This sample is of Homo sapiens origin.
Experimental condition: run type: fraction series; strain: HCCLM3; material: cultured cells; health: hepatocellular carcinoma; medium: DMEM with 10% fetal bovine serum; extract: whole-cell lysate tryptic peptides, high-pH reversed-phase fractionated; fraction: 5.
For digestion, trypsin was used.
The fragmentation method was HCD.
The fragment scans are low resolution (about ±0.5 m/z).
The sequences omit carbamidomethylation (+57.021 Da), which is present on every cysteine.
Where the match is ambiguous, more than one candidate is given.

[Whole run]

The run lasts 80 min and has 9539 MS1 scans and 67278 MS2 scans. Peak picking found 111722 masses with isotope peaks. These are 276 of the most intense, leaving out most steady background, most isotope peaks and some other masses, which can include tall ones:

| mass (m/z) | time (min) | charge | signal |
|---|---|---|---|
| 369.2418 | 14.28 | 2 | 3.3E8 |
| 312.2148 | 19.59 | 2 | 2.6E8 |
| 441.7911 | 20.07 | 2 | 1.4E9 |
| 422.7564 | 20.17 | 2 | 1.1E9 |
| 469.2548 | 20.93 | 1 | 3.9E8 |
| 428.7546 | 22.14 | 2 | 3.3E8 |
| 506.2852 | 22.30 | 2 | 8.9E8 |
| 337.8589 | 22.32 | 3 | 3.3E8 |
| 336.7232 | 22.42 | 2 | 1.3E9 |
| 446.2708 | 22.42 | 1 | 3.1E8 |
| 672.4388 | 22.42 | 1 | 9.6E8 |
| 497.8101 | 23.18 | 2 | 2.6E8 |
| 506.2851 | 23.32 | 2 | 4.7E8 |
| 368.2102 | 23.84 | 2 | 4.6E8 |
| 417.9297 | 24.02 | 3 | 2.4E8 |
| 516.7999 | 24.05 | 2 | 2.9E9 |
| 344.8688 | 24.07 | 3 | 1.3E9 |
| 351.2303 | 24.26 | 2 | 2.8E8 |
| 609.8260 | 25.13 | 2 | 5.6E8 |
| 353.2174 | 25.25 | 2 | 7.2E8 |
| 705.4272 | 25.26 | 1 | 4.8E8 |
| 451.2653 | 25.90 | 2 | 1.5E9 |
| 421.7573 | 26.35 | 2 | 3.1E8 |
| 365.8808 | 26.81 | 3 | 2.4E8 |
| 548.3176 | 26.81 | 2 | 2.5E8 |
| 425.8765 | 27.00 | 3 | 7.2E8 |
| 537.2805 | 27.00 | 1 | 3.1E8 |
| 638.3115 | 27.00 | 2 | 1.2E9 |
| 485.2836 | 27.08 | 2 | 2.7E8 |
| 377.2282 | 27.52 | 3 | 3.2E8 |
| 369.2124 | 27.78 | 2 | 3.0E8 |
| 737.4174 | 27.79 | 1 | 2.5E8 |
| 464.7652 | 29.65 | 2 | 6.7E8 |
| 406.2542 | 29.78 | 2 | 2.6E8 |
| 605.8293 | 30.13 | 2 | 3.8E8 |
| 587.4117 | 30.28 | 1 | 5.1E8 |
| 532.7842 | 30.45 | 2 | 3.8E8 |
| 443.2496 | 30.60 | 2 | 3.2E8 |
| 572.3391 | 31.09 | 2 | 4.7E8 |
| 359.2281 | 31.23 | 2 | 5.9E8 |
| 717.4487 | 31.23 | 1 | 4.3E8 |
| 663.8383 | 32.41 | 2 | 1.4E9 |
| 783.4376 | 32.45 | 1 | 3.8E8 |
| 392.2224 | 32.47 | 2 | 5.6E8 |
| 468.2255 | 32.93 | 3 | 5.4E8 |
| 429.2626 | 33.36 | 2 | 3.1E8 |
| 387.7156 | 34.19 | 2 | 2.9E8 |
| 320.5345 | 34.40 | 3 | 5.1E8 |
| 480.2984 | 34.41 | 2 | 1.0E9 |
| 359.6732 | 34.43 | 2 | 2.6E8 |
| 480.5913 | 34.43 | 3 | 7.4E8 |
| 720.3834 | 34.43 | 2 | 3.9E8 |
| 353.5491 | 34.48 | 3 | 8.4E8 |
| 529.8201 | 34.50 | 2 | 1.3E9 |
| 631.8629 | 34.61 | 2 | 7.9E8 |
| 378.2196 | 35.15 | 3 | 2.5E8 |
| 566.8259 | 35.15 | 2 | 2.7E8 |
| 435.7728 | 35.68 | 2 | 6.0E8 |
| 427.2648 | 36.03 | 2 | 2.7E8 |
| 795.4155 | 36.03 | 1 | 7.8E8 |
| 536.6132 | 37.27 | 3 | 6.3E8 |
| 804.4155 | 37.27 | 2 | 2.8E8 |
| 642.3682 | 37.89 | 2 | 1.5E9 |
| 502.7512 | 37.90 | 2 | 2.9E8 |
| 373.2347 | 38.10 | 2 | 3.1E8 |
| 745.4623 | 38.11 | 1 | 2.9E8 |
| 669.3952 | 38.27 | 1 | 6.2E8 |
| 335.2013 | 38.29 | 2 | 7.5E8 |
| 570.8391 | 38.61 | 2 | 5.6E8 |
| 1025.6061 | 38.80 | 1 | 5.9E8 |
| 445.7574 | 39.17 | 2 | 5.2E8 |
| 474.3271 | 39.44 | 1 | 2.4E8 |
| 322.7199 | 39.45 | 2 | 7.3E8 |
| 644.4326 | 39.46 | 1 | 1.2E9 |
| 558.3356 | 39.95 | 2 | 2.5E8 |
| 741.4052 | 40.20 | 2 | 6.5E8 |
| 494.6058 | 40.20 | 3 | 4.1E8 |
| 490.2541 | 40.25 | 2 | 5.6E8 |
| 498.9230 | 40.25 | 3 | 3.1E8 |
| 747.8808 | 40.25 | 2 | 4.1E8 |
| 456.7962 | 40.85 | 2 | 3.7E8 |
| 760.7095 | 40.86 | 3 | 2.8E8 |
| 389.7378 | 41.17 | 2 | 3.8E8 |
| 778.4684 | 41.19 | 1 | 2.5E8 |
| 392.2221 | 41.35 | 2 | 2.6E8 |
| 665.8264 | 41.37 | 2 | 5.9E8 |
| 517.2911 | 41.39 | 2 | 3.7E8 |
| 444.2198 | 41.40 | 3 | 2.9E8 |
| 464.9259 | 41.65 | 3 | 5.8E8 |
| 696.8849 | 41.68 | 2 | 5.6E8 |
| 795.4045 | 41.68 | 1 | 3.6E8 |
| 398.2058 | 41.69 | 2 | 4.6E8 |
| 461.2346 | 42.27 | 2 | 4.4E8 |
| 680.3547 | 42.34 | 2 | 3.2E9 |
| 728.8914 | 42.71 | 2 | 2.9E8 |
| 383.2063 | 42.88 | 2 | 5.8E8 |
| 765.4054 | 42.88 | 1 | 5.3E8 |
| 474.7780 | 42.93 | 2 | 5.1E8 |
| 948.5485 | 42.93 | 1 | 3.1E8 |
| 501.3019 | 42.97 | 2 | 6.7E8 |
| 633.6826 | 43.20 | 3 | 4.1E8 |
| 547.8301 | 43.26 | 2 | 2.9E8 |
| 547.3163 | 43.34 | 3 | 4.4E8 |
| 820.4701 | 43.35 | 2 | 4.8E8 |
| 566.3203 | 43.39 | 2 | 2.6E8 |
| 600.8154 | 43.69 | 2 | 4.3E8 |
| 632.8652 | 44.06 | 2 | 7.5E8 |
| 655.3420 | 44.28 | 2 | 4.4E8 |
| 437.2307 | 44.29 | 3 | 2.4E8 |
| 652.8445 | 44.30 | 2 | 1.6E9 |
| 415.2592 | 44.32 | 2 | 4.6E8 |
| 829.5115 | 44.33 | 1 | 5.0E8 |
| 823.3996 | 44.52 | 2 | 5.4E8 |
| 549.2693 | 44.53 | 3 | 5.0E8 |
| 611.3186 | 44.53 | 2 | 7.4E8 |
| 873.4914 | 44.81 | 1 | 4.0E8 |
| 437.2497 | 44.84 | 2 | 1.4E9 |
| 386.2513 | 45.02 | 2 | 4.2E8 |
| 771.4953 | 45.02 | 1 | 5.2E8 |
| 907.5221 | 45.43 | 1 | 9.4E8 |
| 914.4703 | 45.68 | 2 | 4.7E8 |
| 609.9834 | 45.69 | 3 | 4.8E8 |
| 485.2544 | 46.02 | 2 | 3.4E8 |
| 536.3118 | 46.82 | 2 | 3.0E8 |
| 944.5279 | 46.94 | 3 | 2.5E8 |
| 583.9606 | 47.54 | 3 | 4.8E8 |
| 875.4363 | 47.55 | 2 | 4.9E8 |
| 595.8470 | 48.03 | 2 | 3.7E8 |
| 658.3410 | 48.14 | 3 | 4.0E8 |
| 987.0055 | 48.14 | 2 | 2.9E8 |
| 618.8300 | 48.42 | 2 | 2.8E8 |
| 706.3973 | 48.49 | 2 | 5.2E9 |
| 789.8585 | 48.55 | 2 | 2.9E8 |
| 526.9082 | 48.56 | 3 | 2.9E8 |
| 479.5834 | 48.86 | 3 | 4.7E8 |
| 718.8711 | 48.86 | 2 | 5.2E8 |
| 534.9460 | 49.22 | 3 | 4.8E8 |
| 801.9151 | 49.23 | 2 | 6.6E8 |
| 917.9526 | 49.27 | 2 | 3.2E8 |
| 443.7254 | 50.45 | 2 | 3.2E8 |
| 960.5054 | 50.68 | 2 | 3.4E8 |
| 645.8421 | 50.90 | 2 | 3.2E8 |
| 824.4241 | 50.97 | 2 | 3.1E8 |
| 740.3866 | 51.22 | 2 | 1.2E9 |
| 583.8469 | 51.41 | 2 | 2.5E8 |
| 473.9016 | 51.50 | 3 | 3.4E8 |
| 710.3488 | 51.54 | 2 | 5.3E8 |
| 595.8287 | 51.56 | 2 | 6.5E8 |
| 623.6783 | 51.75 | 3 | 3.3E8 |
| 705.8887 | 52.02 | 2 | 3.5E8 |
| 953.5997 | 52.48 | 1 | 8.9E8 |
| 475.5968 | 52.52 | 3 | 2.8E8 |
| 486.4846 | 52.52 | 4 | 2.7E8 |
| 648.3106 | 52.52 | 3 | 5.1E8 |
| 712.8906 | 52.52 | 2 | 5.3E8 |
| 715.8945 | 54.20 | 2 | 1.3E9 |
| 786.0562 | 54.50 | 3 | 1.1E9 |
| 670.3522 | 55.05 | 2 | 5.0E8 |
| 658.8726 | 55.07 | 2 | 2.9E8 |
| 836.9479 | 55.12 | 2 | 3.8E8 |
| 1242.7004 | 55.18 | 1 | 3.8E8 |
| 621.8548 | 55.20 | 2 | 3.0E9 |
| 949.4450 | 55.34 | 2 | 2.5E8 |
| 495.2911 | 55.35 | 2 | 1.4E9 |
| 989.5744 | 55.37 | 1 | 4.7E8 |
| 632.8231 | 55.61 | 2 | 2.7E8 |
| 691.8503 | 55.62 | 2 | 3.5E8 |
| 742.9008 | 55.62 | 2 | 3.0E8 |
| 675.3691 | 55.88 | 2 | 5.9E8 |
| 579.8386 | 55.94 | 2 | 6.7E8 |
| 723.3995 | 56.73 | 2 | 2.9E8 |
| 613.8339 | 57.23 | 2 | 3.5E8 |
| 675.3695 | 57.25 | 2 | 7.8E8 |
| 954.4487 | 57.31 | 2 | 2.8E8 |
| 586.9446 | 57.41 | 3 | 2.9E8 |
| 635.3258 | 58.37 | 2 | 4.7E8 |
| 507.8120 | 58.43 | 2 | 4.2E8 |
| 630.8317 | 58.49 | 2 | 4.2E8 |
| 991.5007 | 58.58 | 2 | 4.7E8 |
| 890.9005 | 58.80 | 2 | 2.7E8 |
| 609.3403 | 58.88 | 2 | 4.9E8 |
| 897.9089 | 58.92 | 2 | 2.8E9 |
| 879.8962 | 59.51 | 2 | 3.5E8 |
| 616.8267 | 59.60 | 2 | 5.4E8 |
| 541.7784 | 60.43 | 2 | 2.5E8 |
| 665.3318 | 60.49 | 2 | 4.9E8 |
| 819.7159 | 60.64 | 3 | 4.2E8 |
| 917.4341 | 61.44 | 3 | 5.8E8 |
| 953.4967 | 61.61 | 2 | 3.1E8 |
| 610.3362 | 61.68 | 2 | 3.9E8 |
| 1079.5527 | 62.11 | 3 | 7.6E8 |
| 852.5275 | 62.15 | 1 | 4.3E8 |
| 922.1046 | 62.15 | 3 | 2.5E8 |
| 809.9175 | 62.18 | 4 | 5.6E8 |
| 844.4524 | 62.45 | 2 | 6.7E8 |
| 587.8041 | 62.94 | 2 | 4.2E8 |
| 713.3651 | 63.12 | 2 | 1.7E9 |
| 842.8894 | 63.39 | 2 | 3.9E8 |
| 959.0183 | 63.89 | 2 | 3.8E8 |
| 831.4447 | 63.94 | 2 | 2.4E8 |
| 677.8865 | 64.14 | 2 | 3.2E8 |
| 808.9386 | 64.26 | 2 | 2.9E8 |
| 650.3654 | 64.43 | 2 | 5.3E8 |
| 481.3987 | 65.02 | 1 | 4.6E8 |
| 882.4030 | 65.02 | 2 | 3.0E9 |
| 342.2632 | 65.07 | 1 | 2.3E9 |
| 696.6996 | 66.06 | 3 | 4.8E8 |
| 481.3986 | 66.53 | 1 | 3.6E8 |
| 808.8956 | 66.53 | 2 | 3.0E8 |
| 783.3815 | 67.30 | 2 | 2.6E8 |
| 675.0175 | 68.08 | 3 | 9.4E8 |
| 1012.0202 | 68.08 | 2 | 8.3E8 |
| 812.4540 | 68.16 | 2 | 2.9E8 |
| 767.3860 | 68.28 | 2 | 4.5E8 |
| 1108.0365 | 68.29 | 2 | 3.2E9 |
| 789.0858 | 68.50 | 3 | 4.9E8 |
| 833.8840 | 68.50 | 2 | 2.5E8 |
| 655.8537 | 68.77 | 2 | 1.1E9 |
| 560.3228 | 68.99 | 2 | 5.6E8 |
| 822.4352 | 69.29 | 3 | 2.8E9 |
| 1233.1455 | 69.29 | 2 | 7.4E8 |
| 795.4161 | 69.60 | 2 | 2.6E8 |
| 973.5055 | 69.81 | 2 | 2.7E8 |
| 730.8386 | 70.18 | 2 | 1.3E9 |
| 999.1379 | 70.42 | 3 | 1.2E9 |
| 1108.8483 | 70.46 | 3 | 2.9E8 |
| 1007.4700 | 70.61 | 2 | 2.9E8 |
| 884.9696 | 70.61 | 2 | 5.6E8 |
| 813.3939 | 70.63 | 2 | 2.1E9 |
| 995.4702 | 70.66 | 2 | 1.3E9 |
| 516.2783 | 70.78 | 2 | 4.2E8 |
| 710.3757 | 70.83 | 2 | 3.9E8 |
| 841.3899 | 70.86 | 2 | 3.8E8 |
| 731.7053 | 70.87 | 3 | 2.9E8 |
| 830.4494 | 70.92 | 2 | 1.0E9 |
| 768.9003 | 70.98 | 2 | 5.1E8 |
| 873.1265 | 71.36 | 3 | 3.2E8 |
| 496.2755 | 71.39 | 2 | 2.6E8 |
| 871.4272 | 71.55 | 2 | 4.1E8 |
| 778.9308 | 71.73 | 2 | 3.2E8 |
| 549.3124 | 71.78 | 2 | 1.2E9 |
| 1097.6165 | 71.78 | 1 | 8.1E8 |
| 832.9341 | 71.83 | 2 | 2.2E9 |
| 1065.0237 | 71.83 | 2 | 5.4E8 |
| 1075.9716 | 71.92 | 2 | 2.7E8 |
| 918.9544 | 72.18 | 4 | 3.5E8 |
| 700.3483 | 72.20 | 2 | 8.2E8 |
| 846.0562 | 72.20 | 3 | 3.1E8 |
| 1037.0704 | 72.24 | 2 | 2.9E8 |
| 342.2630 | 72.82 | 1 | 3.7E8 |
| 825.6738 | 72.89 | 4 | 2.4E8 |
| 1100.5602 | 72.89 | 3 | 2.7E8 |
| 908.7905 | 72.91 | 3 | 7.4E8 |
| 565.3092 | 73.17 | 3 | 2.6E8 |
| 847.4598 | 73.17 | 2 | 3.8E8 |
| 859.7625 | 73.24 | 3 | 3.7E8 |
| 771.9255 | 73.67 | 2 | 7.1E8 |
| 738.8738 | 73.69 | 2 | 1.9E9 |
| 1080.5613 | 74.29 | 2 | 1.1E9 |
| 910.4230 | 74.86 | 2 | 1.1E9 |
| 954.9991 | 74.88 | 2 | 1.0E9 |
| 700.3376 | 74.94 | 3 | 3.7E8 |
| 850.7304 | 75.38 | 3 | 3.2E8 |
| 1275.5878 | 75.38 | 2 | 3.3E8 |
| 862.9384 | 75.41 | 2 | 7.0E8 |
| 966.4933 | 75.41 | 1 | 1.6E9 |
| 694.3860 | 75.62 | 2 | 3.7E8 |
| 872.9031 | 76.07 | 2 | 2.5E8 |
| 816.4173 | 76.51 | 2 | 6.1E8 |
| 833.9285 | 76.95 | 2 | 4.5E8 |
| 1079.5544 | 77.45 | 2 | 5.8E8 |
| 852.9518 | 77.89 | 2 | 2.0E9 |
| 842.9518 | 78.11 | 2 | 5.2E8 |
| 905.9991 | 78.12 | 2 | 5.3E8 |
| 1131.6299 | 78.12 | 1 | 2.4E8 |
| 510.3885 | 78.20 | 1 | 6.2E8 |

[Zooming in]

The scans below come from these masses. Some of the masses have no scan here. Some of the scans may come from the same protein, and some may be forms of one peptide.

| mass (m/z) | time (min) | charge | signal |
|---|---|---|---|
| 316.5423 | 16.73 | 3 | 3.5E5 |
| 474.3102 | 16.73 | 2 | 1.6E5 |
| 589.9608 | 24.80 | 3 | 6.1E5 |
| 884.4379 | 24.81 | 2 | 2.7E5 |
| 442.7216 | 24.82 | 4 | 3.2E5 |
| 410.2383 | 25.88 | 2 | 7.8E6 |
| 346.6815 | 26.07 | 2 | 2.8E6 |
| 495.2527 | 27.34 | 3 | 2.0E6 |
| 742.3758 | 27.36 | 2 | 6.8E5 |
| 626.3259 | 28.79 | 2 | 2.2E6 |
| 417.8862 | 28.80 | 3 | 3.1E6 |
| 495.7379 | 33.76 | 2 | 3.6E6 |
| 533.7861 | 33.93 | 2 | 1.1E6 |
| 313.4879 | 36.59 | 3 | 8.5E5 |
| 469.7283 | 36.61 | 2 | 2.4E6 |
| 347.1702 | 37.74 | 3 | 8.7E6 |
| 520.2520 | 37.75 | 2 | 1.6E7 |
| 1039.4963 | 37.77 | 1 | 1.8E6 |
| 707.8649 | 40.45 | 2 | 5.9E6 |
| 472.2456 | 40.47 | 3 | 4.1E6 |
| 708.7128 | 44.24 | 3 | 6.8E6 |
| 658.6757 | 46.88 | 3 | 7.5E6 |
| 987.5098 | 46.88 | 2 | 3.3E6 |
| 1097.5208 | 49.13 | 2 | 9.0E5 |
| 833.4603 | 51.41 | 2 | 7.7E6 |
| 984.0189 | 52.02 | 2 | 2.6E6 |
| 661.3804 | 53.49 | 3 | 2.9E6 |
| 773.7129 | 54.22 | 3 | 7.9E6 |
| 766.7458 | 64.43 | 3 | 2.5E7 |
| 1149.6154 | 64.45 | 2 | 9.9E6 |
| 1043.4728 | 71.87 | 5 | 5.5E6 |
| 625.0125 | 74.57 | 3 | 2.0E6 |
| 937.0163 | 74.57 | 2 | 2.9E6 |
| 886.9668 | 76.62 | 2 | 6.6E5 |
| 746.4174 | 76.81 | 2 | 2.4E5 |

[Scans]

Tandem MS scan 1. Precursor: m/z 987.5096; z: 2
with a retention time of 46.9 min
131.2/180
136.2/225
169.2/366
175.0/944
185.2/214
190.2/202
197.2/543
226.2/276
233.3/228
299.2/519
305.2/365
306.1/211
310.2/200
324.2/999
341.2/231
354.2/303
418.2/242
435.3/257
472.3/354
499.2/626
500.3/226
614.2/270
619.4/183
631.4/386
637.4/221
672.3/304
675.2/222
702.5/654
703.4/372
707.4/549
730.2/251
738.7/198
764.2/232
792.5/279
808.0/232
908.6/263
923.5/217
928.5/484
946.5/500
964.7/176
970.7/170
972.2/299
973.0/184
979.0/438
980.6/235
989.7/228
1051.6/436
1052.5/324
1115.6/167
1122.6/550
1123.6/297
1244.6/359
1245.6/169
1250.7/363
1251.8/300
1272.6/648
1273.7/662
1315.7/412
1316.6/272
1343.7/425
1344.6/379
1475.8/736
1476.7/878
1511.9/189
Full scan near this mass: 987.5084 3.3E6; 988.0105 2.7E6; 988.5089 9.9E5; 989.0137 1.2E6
Assignments:
175.0	y1
435.3	y3
631.4	y5
702.5	y6
1051.6	y9
1122.6	y10
1250.7	y11
1475.8	y13
738.7	y13 2+
908.6	y16 2+
499.2	b5
923.5	b9
980.6	b10
1272.6	b12
1343.7	b13
672.3	b13 2+
305.2	y2-NH3
418.2	y3-NH3
707.4	b7-NH3
131.2	a2
136.2	Imm-Y
500.3	b5 isotope
703.4	y6 isotope
1052.5	y9 isotope
1123.6	y10 isotope
1251.8	y11 isotope
1344.6	b13 isotope
Putative peptide: SAPSRPQQAGYEAPVLFR, 99%
Protein: Biogenesis of lysosome-related organelles complex 1 subunit 4 (BLOC1S4, Q9NUP1)

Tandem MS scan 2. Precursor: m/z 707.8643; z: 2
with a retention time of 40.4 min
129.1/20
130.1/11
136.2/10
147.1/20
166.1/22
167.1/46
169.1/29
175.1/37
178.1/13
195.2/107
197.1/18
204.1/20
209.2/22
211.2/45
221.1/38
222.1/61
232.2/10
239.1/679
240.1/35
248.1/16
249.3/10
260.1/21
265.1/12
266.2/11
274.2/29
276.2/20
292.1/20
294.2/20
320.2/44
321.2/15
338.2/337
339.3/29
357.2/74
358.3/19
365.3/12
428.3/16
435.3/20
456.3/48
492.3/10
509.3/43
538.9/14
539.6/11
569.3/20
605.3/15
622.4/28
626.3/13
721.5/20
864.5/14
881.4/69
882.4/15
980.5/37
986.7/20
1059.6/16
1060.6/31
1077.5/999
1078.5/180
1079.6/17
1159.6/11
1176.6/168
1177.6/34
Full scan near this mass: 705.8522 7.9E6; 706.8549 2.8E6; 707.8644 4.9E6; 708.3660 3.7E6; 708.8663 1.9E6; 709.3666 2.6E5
Assignments:
175.1	y1
509.3	y4
622.4	y5
721.5	y6
881.4	y7
980.5	y8
1077.5	y9
1176.6	y10
239.1	b2
221.1	b2-H2O
222.1	b2-NH3
211.2	a2
338.2	y2 or b3
882.4	y7 isotope
1078.5	y9 isotope
1177.6	y10 isotope
Putative peptide: THVPVCVLGNYR, 99%
Protein: Rab-like protein 6 (RABL6, Q3YEC7)

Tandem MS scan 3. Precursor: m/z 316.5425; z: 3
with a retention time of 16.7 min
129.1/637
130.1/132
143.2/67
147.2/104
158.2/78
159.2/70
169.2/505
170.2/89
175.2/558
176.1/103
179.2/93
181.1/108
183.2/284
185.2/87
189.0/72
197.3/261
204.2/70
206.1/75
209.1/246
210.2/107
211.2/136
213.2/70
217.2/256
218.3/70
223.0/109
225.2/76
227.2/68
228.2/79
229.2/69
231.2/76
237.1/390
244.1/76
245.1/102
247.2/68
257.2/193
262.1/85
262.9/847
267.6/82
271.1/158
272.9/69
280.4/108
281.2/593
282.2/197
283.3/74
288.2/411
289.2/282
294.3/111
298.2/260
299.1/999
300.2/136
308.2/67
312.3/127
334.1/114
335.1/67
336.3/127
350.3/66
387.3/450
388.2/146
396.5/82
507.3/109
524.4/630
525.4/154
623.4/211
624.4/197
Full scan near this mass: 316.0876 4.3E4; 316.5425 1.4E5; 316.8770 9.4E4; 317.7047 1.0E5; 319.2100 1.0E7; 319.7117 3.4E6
Assignments:
175.2	y1
288.2	y2
387.3	y3
524.4	y4
262.9	y4 2+
623.4	y5
312.3	y5 2+
228.2	b2
281.2	b5 2+
158.2	y1-NH3
507.3	y4-NH3
211.2	b2-NH3
388.2	y3 isotope
525.4	y4 isotope
Putative peptide: KVPVHVIR, 99%
Protein: Polypeptide N-acetylgalactosaminyltransferase 1 (GALNT1, Q10472)

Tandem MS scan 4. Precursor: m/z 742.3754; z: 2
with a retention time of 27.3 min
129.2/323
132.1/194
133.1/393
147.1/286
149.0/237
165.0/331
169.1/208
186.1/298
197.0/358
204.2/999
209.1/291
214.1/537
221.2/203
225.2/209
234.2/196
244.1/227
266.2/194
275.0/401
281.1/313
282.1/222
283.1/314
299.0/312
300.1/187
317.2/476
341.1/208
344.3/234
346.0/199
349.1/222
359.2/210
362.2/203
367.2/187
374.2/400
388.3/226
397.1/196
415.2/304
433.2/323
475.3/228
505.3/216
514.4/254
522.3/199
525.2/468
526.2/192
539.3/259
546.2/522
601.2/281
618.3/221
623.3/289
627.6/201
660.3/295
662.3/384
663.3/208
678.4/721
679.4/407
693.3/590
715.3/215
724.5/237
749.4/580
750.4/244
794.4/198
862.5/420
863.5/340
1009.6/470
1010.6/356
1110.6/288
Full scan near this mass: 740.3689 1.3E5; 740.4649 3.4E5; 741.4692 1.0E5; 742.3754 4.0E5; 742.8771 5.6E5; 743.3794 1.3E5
Assignments:
147.1	y1
204.2	y2
317.2	y3
388.3	y4
525.2	y5
662.3	y6
749.4	y7
862.5	y8
1009.6	y9
505.3	y9 2+
1110.6	y10
693.3	y12 2+
214.1	b2
374.2	b3
475.3	b4
197.0	b2-NH3
794.4	a7
186.1	a2 or y2-H2O
526.2	y5 isotope
663.3	y6 isotope
750.4	y7 isotope
1010.6	y9 isotope
Putative peptide: VNCTFISHHAIGK, 99%
Protein: Microtubule-associated tumor suppressor 1 (MTUS1, Q9ULD2)

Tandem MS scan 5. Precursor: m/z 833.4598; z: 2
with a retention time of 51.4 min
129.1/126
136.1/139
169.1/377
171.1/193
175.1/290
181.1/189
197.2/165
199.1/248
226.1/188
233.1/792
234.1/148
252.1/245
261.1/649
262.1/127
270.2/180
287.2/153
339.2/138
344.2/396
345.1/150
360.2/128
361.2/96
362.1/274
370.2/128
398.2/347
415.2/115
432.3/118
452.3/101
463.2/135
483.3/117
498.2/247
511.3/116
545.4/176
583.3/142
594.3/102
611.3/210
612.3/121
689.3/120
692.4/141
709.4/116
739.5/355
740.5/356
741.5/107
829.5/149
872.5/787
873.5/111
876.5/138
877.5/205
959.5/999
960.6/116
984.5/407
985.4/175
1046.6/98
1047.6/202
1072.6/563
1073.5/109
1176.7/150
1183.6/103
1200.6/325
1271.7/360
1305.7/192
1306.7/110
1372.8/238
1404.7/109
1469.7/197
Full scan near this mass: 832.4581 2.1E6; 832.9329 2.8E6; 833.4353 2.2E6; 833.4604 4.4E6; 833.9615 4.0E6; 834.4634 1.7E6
Assignments:
175.1	y1
432.3	y4
545.4	y5
872.5	y8
959.5	y9
1072.6	y10
1200.6	y11
1271.7	y12
1372.8	y13
1469.7	y14
197.2	b2
594.3	b6
415.2	y4-NH3
1183.6	y11-NH3
689.3	b7-H2O
169.1	a2
960.6	y9 isotope
1073.5	y10 isotope
Putative peptide: PVPTAQLSPTEISAVR, 99%
Protein: Nucleolar protein 4-like (NOL4L, Q96MY1)

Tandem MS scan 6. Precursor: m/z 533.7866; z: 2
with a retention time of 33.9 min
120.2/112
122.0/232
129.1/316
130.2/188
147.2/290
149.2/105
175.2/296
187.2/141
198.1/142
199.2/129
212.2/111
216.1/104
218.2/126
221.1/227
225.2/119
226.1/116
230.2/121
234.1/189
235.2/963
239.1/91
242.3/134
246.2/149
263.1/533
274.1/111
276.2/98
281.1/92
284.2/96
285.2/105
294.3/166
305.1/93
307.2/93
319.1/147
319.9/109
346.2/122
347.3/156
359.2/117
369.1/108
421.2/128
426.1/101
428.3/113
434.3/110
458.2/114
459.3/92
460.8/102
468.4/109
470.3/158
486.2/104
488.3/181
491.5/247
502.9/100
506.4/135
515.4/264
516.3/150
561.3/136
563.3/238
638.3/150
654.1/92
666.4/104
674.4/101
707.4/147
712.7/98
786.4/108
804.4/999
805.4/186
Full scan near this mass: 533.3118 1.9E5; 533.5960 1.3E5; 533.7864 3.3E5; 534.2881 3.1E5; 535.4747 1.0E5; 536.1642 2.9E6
Assignments:
175.2	y1
246.2	y2
359.2	y3
506.4	y4
563.3	y5
221.1	b2
561.3	b6
488.3	y4-H2O
486.2	b5-H2O
120.2	Imm-F
Putative peptide: GYVPSGFLAR, 90%
Protein: Rho guanine nucleotide exchange factor 37 (ARHGEF37, A1IGU5)

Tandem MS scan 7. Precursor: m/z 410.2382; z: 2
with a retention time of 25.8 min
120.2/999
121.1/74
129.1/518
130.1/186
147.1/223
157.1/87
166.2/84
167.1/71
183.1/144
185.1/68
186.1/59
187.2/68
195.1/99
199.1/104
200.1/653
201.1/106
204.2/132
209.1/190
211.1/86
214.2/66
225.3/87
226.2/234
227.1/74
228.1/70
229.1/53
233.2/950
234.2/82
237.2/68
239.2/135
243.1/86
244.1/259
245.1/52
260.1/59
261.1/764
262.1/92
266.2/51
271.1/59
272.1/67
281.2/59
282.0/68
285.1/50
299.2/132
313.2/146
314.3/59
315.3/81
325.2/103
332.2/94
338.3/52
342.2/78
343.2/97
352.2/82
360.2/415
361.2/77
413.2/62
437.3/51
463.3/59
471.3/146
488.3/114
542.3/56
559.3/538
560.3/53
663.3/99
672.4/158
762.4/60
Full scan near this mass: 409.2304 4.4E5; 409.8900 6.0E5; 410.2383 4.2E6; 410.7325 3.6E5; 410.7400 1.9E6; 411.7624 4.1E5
Assignments:
147.1	y1
360.2	y3
488.3	y4
559.3	y5
672.4	y6
332.2	b3
129.1	y1-H2O
342.2	y3-H2O
343.2	y3-NH3
233.2	a2
243.1	b2-H2O or y2-H2O
244.1	y2-NH3 or b2-NH3
261.1	y2 or b2
361.2	y3 isotope
560.3	y5 isotope
Putative peptide: FLAQVNK, 99%
Protein: 2'-5'-oligoadenylate synthase 3 (OAS3, Q9Y6K5)

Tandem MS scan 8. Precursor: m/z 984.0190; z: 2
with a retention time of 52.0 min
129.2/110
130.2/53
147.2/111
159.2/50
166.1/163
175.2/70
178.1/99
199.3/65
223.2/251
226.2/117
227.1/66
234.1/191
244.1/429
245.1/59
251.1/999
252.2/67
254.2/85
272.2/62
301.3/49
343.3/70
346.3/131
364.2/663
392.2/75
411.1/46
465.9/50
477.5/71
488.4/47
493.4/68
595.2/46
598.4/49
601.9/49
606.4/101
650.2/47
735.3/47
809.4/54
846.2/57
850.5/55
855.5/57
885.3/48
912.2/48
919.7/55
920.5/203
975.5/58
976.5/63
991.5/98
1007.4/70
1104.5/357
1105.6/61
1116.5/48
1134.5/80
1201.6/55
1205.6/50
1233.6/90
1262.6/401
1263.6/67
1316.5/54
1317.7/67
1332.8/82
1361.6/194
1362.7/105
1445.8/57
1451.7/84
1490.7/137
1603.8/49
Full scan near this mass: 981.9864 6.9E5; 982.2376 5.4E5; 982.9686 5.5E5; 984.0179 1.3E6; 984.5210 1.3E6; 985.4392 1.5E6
Assignments:
175.2	y1
809.4	y6
1262.6	y10
1490.7	y12
1603.8	y13
251.1	b2
364.2	b3
477.5	b4
234.1	b2-NH3
346.3	b3-H2O
223.2	a2
1332.8	a12
1263.6	y10 isotope
Putative peptide: SYIINNLQPDTTYRIR, 30%
Protein: Fibronectin type-III domain-containing protein 3A (FNDC3A, Q9Y2H6), if the peptide is right

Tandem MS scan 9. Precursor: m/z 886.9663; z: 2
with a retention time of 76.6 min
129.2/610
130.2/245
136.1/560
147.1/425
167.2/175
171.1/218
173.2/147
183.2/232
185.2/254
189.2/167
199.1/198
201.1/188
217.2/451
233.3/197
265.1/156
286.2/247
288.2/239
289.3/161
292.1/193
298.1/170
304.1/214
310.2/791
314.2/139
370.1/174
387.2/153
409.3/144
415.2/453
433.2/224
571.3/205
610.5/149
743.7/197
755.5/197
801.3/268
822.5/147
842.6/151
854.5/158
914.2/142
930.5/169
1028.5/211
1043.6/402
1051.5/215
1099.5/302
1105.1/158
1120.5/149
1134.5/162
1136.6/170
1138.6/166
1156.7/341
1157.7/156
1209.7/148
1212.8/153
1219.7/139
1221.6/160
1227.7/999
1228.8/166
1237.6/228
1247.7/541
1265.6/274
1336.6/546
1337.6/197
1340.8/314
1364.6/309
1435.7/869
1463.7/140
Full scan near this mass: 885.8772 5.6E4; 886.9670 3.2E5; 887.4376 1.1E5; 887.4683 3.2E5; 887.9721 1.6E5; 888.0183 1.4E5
Assignments:
147.1	y1
310.2	y2
409.3	y3
930.5	y8
1043.6	y9
1156.7	y10
1227.7	y11
1340.8	y12
217.2	b2
304.1	b3
433.2	b4
1051.5	b10
1265.6	b12
1364.6	b13
1463.7	b14
129.2	y1-H2O
292.1	y2-H2O
1138.6	y10-H2O
1209.7	y11-H2O
199.1	b2-H2O
286.2	b3-H2O
415.2	b4-H2O
1247.7	b12-H2O
189.2	a2
1237.6	a12
136.1	Imm-Y
1157.7	y10 isotope
1228.8	y11 isotope
Putative peptide: TDSEIALLEGLTVVYK, carrying a sodium ion in place of a proton (+21.982 Da) at an undetermined site, 90%
Protein: Coatomer subunit zeta-1 (COPZ1, P61923)

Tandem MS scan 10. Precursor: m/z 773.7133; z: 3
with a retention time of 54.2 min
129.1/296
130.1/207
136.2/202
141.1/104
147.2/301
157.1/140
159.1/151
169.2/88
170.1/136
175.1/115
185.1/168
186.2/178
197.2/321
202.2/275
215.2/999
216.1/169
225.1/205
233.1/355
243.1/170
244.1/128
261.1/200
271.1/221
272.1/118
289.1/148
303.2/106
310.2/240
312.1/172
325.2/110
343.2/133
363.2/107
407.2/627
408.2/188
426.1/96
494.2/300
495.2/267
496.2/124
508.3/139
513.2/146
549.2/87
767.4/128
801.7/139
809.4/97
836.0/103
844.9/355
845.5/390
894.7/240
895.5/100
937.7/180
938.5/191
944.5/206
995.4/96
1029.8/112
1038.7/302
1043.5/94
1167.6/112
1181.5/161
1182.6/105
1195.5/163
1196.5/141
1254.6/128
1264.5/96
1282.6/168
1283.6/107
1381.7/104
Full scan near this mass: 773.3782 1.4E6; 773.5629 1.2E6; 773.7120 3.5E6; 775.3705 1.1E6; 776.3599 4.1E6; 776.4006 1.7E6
Assignments:
147.2	y1
261.1	y2
303.2	b3
129.1	y1-H2O
243.1	y2-H2O
Putative peptide: KSSPGTQDLLGIQTGM(+15.99)MAPENK, 30% or KSSPGTQDLLGIQTGMM(+15.99)APENK, 30%
These differ only in where the modification sits.
Protein: Centrosomal protein of 170 kDa (CEP170, Q5SW79), if the peptide is right

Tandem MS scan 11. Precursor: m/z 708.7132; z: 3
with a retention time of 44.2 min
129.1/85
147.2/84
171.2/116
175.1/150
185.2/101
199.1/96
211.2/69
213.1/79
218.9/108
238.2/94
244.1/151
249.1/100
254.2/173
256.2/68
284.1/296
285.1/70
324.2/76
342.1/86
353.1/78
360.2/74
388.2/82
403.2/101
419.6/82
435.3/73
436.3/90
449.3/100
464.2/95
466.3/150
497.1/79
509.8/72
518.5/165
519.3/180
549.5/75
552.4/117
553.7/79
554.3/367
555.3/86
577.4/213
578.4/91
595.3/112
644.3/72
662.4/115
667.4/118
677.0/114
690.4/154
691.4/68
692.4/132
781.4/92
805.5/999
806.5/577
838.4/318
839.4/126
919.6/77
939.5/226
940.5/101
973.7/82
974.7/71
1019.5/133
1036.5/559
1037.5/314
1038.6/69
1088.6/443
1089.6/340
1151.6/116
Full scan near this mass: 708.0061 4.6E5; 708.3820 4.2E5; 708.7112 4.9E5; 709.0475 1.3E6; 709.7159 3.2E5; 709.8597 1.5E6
Assignments:
175.1	y1
360.2	y3
497.1	y4
249.1	y4 2+
554.3	y5
667.4	y6
781.4	y7
838.4	y8
939.5	y9
1036.5	y10
1151.6	y11
254.2	b2
464.2	b4
577.4	b5
690.4	b6
805.5	b7
403.2	b7 2+
973.7	b9
1088.6	b10
644.3	b12 2+
342.1	y3-H2O
1019.5	y10-NH3
509.8	y10-H2O 2+
436.3	a4
549.5	a5
555.3	y5 isotope
578.4	b5 isotope
691.4	b6 isotope
806.5	b7 isotope
839.4	y8 isotope
940.5	y9 isotope
1037.5	y10 isotope
1089.6	b10 isotope
Putative peptide: PRPIILDPADPTGNLGHNAR, 99%
Protein: 2'-5'-oligoadenylate synthase 3 (OAS3, Q9Y6K5)

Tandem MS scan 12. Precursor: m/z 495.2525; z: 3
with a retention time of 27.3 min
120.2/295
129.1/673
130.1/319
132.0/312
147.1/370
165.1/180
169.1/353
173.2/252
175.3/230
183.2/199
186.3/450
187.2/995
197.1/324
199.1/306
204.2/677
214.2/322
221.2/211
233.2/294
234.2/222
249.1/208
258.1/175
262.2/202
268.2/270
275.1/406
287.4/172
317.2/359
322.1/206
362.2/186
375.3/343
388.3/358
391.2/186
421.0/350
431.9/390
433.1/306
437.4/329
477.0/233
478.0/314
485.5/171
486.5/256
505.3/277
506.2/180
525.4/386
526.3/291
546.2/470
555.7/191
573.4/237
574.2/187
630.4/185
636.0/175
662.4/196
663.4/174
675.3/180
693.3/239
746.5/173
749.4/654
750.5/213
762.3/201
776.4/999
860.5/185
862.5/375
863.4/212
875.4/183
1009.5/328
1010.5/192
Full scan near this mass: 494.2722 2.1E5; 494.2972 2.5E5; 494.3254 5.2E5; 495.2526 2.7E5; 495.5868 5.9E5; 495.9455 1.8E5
The same neutral mass as scan 4, at another charge and at about the same time. The peaks in common include that scan's y4, y5, y6, y7, y8, y9, y9 2+ and y12 2+.
Assignments:
147.1	y1
204.2	y2
317.2	y3
388.3	y4
525.4	y5
662.4	y6
749.4	y7
375.3	y7 2+
862.5	y8
431.9	y8 2+
1009.5	y9
505.3	y9 2+
636.0	y11 2+
693.3	y12 2+
214.2	b2
129.1	y1-H2O
197.1	b2-NH3
120.2	Imm-F
750.5	y7 isotope
863.4	y8 isotope
1010.5	y9 isotope
Putative peptide: VNCTFISHHAIGK, 99%
Protein: Microtubule-associated tumor suppressor 1 (MTUS1, Q9ULD2)

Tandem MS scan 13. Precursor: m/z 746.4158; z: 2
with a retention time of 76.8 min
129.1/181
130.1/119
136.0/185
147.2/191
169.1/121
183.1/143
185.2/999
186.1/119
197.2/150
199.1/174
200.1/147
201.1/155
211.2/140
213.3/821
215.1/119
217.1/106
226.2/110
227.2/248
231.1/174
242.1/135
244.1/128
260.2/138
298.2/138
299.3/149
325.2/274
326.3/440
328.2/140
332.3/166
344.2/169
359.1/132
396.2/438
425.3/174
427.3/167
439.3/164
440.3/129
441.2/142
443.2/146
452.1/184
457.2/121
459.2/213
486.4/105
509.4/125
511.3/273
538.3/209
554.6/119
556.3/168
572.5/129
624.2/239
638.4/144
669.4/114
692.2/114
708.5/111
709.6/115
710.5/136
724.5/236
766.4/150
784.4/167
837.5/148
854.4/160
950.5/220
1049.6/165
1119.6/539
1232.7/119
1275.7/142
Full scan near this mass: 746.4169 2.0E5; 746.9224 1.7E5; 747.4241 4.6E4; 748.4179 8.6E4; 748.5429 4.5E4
Assignments:
147.2	y1
260.2	y2
724.5	y6
837.5	y7
950.5	y8
1049.6	y9
1275.7	y11
217.1	b2
443.2	b4
1119.6	b10
1232.7	b11
129.1	y1-H2O
199.1	b2-H2O
425.3	b4-H2O
Putative peptide: ESPEVLLTLDILK with a sodium ion in place of a proton (+21.982 Da); the site is not settled, 90%
Protein: Cytoplasmic dynein 1 heavy chain 1 (DYNC1H1, Q14204)

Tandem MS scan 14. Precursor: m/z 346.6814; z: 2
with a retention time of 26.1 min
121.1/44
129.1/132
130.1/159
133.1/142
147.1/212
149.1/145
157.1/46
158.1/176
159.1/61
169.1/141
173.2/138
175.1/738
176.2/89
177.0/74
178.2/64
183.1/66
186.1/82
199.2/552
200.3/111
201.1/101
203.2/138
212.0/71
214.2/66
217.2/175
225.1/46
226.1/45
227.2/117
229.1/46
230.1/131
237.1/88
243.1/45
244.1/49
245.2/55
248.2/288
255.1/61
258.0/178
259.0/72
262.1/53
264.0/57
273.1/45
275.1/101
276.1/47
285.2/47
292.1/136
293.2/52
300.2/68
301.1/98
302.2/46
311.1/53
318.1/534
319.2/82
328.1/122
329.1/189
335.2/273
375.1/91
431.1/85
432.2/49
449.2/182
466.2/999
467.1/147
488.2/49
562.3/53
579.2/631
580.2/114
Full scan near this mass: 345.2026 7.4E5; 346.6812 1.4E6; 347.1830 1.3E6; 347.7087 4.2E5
Assignments:
318.1	y3
431.1	y4
175.1	b2
262.1	b3
375.1	b4
129.1	y1-H2O
243.1	y2-H2O
300.2	y3-H2O
301.1	y3-NH3
157.1	b2-H2O
147.1	y1 or a2
Putative peptide: SSSLGNK, 95%
Protein: Serine/threonine-protein kinase WNK1 (WNK1, Q9H4A3) (or a close relative)

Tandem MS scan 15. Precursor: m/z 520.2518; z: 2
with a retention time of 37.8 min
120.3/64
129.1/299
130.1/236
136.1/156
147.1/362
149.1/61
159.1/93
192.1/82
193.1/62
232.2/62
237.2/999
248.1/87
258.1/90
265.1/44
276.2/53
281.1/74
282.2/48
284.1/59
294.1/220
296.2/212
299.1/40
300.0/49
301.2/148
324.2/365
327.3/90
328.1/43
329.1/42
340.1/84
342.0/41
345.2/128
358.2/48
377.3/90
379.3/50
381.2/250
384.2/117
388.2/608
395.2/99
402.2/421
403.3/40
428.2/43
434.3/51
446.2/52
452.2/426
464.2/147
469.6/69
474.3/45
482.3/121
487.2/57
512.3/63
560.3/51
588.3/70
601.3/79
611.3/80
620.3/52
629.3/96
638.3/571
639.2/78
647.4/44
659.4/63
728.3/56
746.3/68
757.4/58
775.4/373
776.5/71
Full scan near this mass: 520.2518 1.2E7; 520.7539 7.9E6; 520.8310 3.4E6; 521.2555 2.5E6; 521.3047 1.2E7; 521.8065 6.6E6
Assignments:
147.1	y1
294.1	y2
381.2	y3
452.2	y4
638.3	y5
775.4	y6
388.2	y6 2+
265.1	b2
402.2	b3
588.3	b4
659.4	b5
746.3	b6
129.1	y1-H2O
276.2	y2-H2O
434.3	y4-H2O
620.3	y5-H2O
757.4	y6-H2O
248.1	b2-NH3
384.2	b3-H2O
728.3	b6-H2O
237.2	a2
560.3	a4
136.1	Imm-Y
159.1	Imm-W
403.3	b3 isotope
639.2	y5 isotope
776.5	y6 isotope
Putative peptide: TYHWASFK, 99%
Protein: Phosphatidylserine synthase 1 (PTDSS1, P48651)

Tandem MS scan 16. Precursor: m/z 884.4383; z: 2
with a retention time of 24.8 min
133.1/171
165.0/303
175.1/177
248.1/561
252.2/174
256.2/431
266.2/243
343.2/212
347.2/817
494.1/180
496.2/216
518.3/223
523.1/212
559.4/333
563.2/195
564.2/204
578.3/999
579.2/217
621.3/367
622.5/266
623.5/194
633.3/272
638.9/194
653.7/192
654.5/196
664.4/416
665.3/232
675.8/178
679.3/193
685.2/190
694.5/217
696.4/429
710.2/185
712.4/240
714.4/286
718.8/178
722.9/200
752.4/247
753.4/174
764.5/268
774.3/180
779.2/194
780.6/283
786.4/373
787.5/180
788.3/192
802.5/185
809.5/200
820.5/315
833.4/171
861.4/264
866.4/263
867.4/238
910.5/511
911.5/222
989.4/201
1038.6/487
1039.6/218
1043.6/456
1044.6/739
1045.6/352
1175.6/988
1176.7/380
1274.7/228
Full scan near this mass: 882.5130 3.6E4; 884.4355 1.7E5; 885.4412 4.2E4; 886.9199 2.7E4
Assignments:
175.1	y1
559.4	y5
696.4	y6
809.5	y7
910.5	y8
1038.6	y9
1175.6	y10
1274.7	y11
248.1	b2
347.2	b3
494.1	b4
343.2	y3-NH3
679.3	y6-NH3
712.4	b6-H2O
911.5	y8 isotope
1039.6	y9 isotope
1176.7	y10 isotope
Putative peptide: SCVFVHQTLHQANAR, 99%
Protein: Cytoplasmic dynein 1 heavy chain 1 (DYNC1H1, Q14204)

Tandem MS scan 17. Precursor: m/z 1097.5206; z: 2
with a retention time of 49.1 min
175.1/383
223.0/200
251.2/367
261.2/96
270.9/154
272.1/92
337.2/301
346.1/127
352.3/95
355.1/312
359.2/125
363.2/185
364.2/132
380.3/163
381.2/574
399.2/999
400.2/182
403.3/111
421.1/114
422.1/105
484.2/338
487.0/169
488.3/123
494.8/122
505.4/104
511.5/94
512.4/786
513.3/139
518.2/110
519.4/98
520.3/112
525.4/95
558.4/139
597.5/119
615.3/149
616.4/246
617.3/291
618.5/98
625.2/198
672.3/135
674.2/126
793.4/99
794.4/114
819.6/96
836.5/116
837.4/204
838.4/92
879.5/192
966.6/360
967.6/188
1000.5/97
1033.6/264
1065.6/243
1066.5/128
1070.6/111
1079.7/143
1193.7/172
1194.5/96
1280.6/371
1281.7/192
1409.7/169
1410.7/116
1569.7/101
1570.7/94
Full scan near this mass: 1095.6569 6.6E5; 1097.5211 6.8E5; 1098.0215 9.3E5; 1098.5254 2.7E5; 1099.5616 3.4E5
Assignments:
175.1	y1
359.2	y3
487.0	y4
558.4	y5
879.5	y8
966.6	y9
1065.6	y10
1193.7	y11
1280.6	y12
1409.7	y13
1569.7	y14
399.2	b3
512.4	b4
625.2	b5
381.2	b3-H2O
484.2	y9 2+ or a4
597.5	y11 2+ or a5
400.2	b3 isotope
513.3	b4 isotope
967.6	y9 isotope
1066.5	y10 isotope
1194.5	y11 isotope
1281.7	y12 isotope
1410.7	y13 isotope
1570.7	y14 isotope
Putative peptide: CTHLLCESQVSSAYAQAIR, 99%
Protein: PAX-interacting protein 1 (PAXIP1, Q6ZW49)

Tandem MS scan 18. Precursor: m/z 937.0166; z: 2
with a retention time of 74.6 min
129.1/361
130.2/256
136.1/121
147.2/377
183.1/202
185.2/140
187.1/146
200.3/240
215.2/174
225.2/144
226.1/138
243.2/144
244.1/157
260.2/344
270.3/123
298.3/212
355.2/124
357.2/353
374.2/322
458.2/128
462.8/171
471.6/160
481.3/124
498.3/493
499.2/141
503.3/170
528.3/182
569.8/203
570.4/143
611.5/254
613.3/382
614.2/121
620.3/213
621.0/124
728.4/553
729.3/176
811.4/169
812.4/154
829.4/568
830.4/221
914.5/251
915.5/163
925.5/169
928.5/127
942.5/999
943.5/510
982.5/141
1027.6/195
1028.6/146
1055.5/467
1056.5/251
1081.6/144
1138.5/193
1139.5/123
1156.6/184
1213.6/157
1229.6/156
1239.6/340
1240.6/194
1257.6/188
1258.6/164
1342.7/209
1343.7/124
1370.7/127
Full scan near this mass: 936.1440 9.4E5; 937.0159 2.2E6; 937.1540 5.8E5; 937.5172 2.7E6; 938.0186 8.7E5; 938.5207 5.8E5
Assignments:
147.2	y1
260.2	y2
374.2	y3
503.3	y4
270.3	b2
498.3	b4
613.3	b5
728.4	b6
829.4	b7
942.5	b8
1055.5	b9
528.3	b9 2+
1156.6	b10
1257.6	b11
1370.7	b12
243.2	y2-NH3
357.2	y3-NH3
481.3	b4-NH3
811.4	b7-H2O
925.5	b8-NH3
1138.5	b10-H2O
1239.6	b11-H2O
129.1	a1
355.2	a3
1229.6	a11
914.5	y8-NH3 or a8
1027.6	y9-NH3 or a9
499.2	b4 isotope
614.2	b5 isotope
729.3	b6 isotope
830.4	b7 isotope
943.5	b8 isotope
1056.5	b9 isotope
1139.5	b10-H2O isotope
1258.6	b11 isotope
Putative peptide: RILDDDTIITTLENLK, 99%
Protein: Cytoplasmic dynein 1 heavy chain 1 (DYNC1H1, Q14204)

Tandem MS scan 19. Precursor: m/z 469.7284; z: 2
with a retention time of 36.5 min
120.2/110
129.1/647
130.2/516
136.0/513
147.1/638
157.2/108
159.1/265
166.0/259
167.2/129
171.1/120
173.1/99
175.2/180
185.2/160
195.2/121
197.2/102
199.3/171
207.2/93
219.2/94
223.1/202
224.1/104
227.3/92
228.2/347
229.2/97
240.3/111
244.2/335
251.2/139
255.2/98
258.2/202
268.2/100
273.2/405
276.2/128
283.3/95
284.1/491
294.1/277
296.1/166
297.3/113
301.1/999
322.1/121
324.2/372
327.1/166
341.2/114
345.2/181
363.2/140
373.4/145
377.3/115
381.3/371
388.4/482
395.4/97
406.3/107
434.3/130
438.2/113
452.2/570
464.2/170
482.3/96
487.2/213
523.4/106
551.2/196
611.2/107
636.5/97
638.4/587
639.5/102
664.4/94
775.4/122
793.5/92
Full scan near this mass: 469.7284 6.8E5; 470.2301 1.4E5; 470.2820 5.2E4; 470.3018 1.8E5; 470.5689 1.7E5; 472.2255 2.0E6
Against scan 15, the neutral mass is about 101.05 Da lighter. Recurring here: scan 15's y1, y2, y3, y4, y5, y6 and y6 2+. Moved by the same mass: scan 15's b3 to 301.1 (b2 here), b4 to 487.2 (b3 here).
Assignments:
147.1	y1
294.1	y2
381.3	y3
452.2	y4
638.4	y5
775.4	y6
388.4	y6 2+
301.1	b2
487.2	b3
129.1	y1-H2O
363.2	y3-H2O
434.3	y4-H2O
273.2	a2
120.2	Imm-F
159.1	Imm-W
639.5	y5 isotope
Putative peptide: YHWASFK, 99%
Protein: Phosphatidylserine synthase 1 (PTDSS1, P48651)

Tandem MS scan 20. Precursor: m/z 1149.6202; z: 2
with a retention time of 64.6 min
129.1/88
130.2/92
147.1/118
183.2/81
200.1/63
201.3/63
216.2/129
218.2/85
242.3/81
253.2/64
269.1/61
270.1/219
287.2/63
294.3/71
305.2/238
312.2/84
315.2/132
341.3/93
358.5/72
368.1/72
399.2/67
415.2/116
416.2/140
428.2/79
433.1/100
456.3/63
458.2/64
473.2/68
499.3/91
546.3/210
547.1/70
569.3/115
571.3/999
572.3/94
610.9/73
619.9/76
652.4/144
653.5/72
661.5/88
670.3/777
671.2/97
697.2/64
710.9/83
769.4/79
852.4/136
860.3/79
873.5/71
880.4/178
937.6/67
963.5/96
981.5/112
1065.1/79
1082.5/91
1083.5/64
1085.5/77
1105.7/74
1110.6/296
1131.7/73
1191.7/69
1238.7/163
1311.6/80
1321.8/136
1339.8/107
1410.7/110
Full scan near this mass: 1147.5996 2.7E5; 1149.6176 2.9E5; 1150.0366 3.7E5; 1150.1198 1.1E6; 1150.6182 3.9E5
Assignments:
147.1	y1
218.2	y2
305.2	y3
546.3	y5
270.1	b2
456.3	b4
571.3	b5
670.3	b6
880.4	b8
981.5	b9
1110.6	b10
1238.7	b11
619.9	b11 2+
1339.8	b12
129.1	y1-H2O
130.2	y1-NH3
200.1	y2-H2O
287.2	y3-H2O
415.2	y4-H2O
416.2	y4-NH3
253.2	b2-NH3
652.4	b6-H2O
963.5	b9-H2O
242.3	a2
428.2	a4
1311.6	a12
1410.7	a13
572.3	b5 isotope
653.5	b6-H2O isotope
671.2	b6 isotope
Putative peptide: LRGEDVPLTEQTVSQVLQSAK, 99%
Protein: Coatomer subunit zeta-1 (COPZ1, P61923)

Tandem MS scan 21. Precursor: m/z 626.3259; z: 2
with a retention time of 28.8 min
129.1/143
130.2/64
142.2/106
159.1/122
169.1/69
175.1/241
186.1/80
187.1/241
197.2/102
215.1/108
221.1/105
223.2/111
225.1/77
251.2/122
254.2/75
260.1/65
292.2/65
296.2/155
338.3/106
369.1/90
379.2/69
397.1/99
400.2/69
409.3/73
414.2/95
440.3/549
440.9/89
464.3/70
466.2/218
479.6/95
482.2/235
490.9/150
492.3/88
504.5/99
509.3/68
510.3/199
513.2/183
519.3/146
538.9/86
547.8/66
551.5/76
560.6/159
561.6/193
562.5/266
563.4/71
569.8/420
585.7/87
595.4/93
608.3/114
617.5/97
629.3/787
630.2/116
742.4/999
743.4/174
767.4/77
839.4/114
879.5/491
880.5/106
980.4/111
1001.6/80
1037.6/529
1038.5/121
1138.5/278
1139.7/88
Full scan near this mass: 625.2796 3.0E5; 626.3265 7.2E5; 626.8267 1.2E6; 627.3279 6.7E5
Assignments:
175.1	y1
338.3	y2
466.2	y3
629.3	y4
742.4	y5
879.5	y6
440.3	y6 2+
980.4	y7
490.9	y7 2+
1037.6	y8
519.3	y8 2+
1138.5	y9
569.8	y9 2+
215.1	b2
510.3	b5
197.2	b2-H2O
254.2	b3-H2O
492.3	b5-H2O
187.1	a2
617.5	parent-H2O 2+
630.2	y4 isotope
743.4	y5 isotope
880.5	y6 isotope
1038.5	y8 isotope
1139.7	y9 isotope
Putative peptide: ITGTHLYQYR, 99%
Protein: StAR-related lipid transfer protein 7, mitochondrial (STARD7, Q9NQZ5)

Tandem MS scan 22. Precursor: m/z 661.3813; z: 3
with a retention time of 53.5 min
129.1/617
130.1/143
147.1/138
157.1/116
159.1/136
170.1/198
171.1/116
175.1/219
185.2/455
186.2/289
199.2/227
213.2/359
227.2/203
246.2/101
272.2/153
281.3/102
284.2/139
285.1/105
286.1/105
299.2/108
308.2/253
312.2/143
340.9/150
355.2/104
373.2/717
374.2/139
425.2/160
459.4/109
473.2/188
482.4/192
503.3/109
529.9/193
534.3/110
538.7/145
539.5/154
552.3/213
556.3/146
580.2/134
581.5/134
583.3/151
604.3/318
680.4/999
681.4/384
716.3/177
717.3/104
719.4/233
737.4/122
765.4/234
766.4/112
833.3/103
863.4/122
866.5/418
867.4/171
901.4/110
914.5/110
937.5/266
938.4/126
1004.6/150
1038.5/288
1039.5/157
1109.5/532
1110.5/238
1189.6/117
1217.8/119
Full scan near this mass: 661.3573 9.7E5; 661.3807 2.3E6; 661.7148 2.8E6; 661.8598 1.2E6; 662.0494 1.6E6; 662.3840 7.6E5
Assignments:
147.1	y1
373.2	y3
583.3	y5
680.4	y6
340.9	y6 2+
1217.8	y11
299.2	b3
765.4	b7
482.4	b9 2+
538.7	b10 2+
1189.6	b11
129.1	y1-H2O
355.2	y3-H2O
281.3	b3-H2O
529.9	b10-H2O 2+
374.2	y3 isotope
681.4	y6 isotope
766.4	b7 isotope
Putative peptide: GKLEEAHPTLIIPPLPEK, 99%
Protein: Sorting nexin-7 (SNX7, Q9UNH6)

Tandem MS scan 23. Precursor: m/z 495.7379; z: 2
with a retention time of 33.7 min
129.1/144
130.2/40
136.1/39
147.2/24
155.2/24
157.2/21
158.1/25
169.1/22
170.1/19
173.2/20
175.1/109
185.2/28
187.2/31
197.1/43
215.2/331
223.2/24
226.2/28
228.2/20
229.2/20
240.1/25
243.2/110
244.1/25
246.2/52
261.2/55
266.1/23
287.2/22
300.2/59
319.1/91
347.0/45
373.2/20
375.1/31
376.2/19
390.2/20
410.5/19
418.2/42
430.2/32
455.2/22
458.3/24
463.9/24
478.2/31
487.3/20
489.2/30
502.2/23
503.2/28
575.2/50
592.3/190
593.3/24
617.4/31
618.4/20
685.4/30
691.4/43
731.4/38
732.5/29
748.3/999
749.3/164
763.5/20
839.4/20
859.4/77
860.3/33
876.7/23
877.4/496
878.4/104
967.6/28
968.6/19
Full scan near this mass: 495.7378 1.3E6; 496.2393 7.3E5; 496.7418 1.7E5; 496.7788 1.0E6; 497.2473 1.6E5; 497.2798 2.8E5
Assignments:
147.2	y1
489.2	y4
617.4	y5
748.3	y6
243.2	b2
502.2	b4
129.1	y1-H2O
226.2	b2-NH3
215.2	a2
749.3	y6 isotope
Putative peptide: QNMQNDIK, 55% or EEAEREAR as its M+1 isotope, 20% or NQMQNDIK, 5%
Protein: Sorting nexin-7 (SNX7, Q9UNH6), if the peptide is right

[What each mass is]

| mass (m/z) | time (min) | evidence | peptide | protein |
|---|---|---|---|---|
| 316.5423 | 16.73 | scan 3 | KVPVHVIR | GALNT1 |
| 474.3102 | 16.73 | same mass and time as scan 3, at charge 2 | KVPVHVIR | GALNT1 |
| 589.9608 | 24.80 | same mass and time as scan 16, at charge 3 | SCVFVHQTLHQANAR | DYNC1H1 |
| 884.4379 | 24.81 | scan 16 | SCVFVHQTLHQANAR | DYNC1H1 |
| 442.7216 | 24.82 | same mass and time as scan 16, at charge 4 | SCVFVHQTLHQANAR | DYNC1H1 |
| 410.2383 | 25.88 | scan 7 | FLAQVNK | OAS3 |
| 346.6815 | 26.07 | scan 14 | SSSLGNK | WNK1 (or a close relative) |
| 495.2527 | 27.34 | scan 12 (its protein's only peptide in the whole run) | VNCTFISHHAIGK | MTUS1 (rests on one peptide) |
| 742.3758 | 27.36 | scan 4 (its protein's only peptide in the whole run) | VNCTFISHHAIGK | MTUS1 (rests on one peptide) |
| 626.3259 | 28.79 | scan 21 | ITGTHLYQYR | STARD7 |
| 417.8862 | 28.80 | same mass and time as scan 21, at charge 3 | ITGTHLYQYR | STARD7 |
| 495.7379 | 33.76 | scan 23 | QNMQNDIK (uncertain) | SNX7, if the peptide is right |
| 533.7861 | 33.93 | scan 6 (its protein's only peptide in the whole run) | GYVPSGFLAR | ARHGEF37 (rests on one peptide) |
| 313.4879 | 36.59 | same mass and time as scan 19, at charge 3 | YHWASFK | PTDSS1 |
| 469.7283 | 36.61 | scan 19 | YHWASFK | PTDSS1 |
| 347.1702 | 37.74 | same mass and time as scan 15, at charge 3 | TYHWASFK | PTDSS1 |
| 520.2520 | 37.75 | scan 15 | TYHWASFK | PTDSS1 |
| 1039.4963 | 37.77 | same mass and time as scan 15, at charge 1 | TYHWASFK | PTDSS1 |
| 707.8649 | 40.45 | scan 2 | THVPVCVLGNYR | RABL6 |
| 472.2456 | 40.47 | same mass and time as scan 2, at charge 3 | THVPVCVLGNYR | RABL6 |
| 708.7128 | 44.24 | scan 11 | PRPIILDPADPTGNLGHNAR | OAS3 |
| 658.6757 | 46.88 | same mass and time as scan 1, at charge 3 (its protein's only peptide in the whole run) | SAPSRPQQAGYEAPVLFR | BLOC1S4 (rests on one peptide) |
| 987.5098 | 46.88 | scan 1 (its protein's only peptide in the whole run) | SAPSRPQQAGYEAPVLFR | BLOC1S4 (rests on one peptide) |
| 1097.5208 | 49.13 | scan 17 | CTHLLCESQVSSAYAQAIR | PAXIP1 |
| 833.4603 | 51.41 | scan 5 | PVPTAQLSPTEISAVR | NOL4L |
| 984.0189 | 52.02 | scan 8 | SYIINNLQPDTTYRIR (only a guess) | FNDC3A, if the peptide is right |
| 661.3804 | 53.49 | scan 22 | GKLEEAHPTLIIPPLPEK | SNX7 |
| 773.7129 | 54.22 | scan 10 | KSSPGTQDLLGIQTGM(+15.99)MAPENK (only a guess) | CEP170, if the peptide is right |
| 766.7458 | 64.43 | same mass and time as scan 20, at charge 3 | LRGEDVPLTEQTVSQVLQSAK | COPZ1 |
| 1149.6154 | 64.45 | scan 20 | LRGEDVPLTEQTVSQVLQSAK | COPZ1 |
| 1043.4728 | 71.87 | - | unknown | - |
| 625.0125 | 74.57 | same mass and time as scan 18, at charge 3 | RILDDDTIITTLENLK | DYNC1H1 |
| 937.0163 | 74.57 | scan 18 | RILDDDTIITTLENLK | DYNC1H1 |
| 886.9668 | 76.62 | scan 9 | TDSEIALLEGLTVVYK, carrying a sodium ion in place of a proton (+21.982 Da) at an undetermined site | COPZ1 |
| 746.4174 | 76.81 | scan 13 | ESPEVLLTLDILK and a sodium ion in place of a proton (+21.982 Da), position not fixed by the fragments | DYNC1H1 |

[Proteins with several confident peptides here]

- Scans 7 and 11: 2 peptides of 2'-5'-oligoadenylate synthase 3 (OAS3, Q9Y6K5). These scans cover residues 769-775 and 1034-1053 of its 1087 residues.
- Scans 9 and 20: 2 peptides of Coatomer subunit zeta-1 (COPZ1, P61923). These scans cover residues 55-70 and 148-168 of its 177 residues.
- Scans 13, 16 and 18: 3 peptides of Cytoplasmic dynein 1 heavy chain 1 (DYNC1H1, Q14204). These scans cover residues 293-305, 3146-3160 and 3759-3774 of its 4646 residues.
- Scans 15 and 19: 2 peptides of Phosphatidylserine synthase 1 (PTDSS1, P48651). These scans cover residues 244-251 of its 473 residues.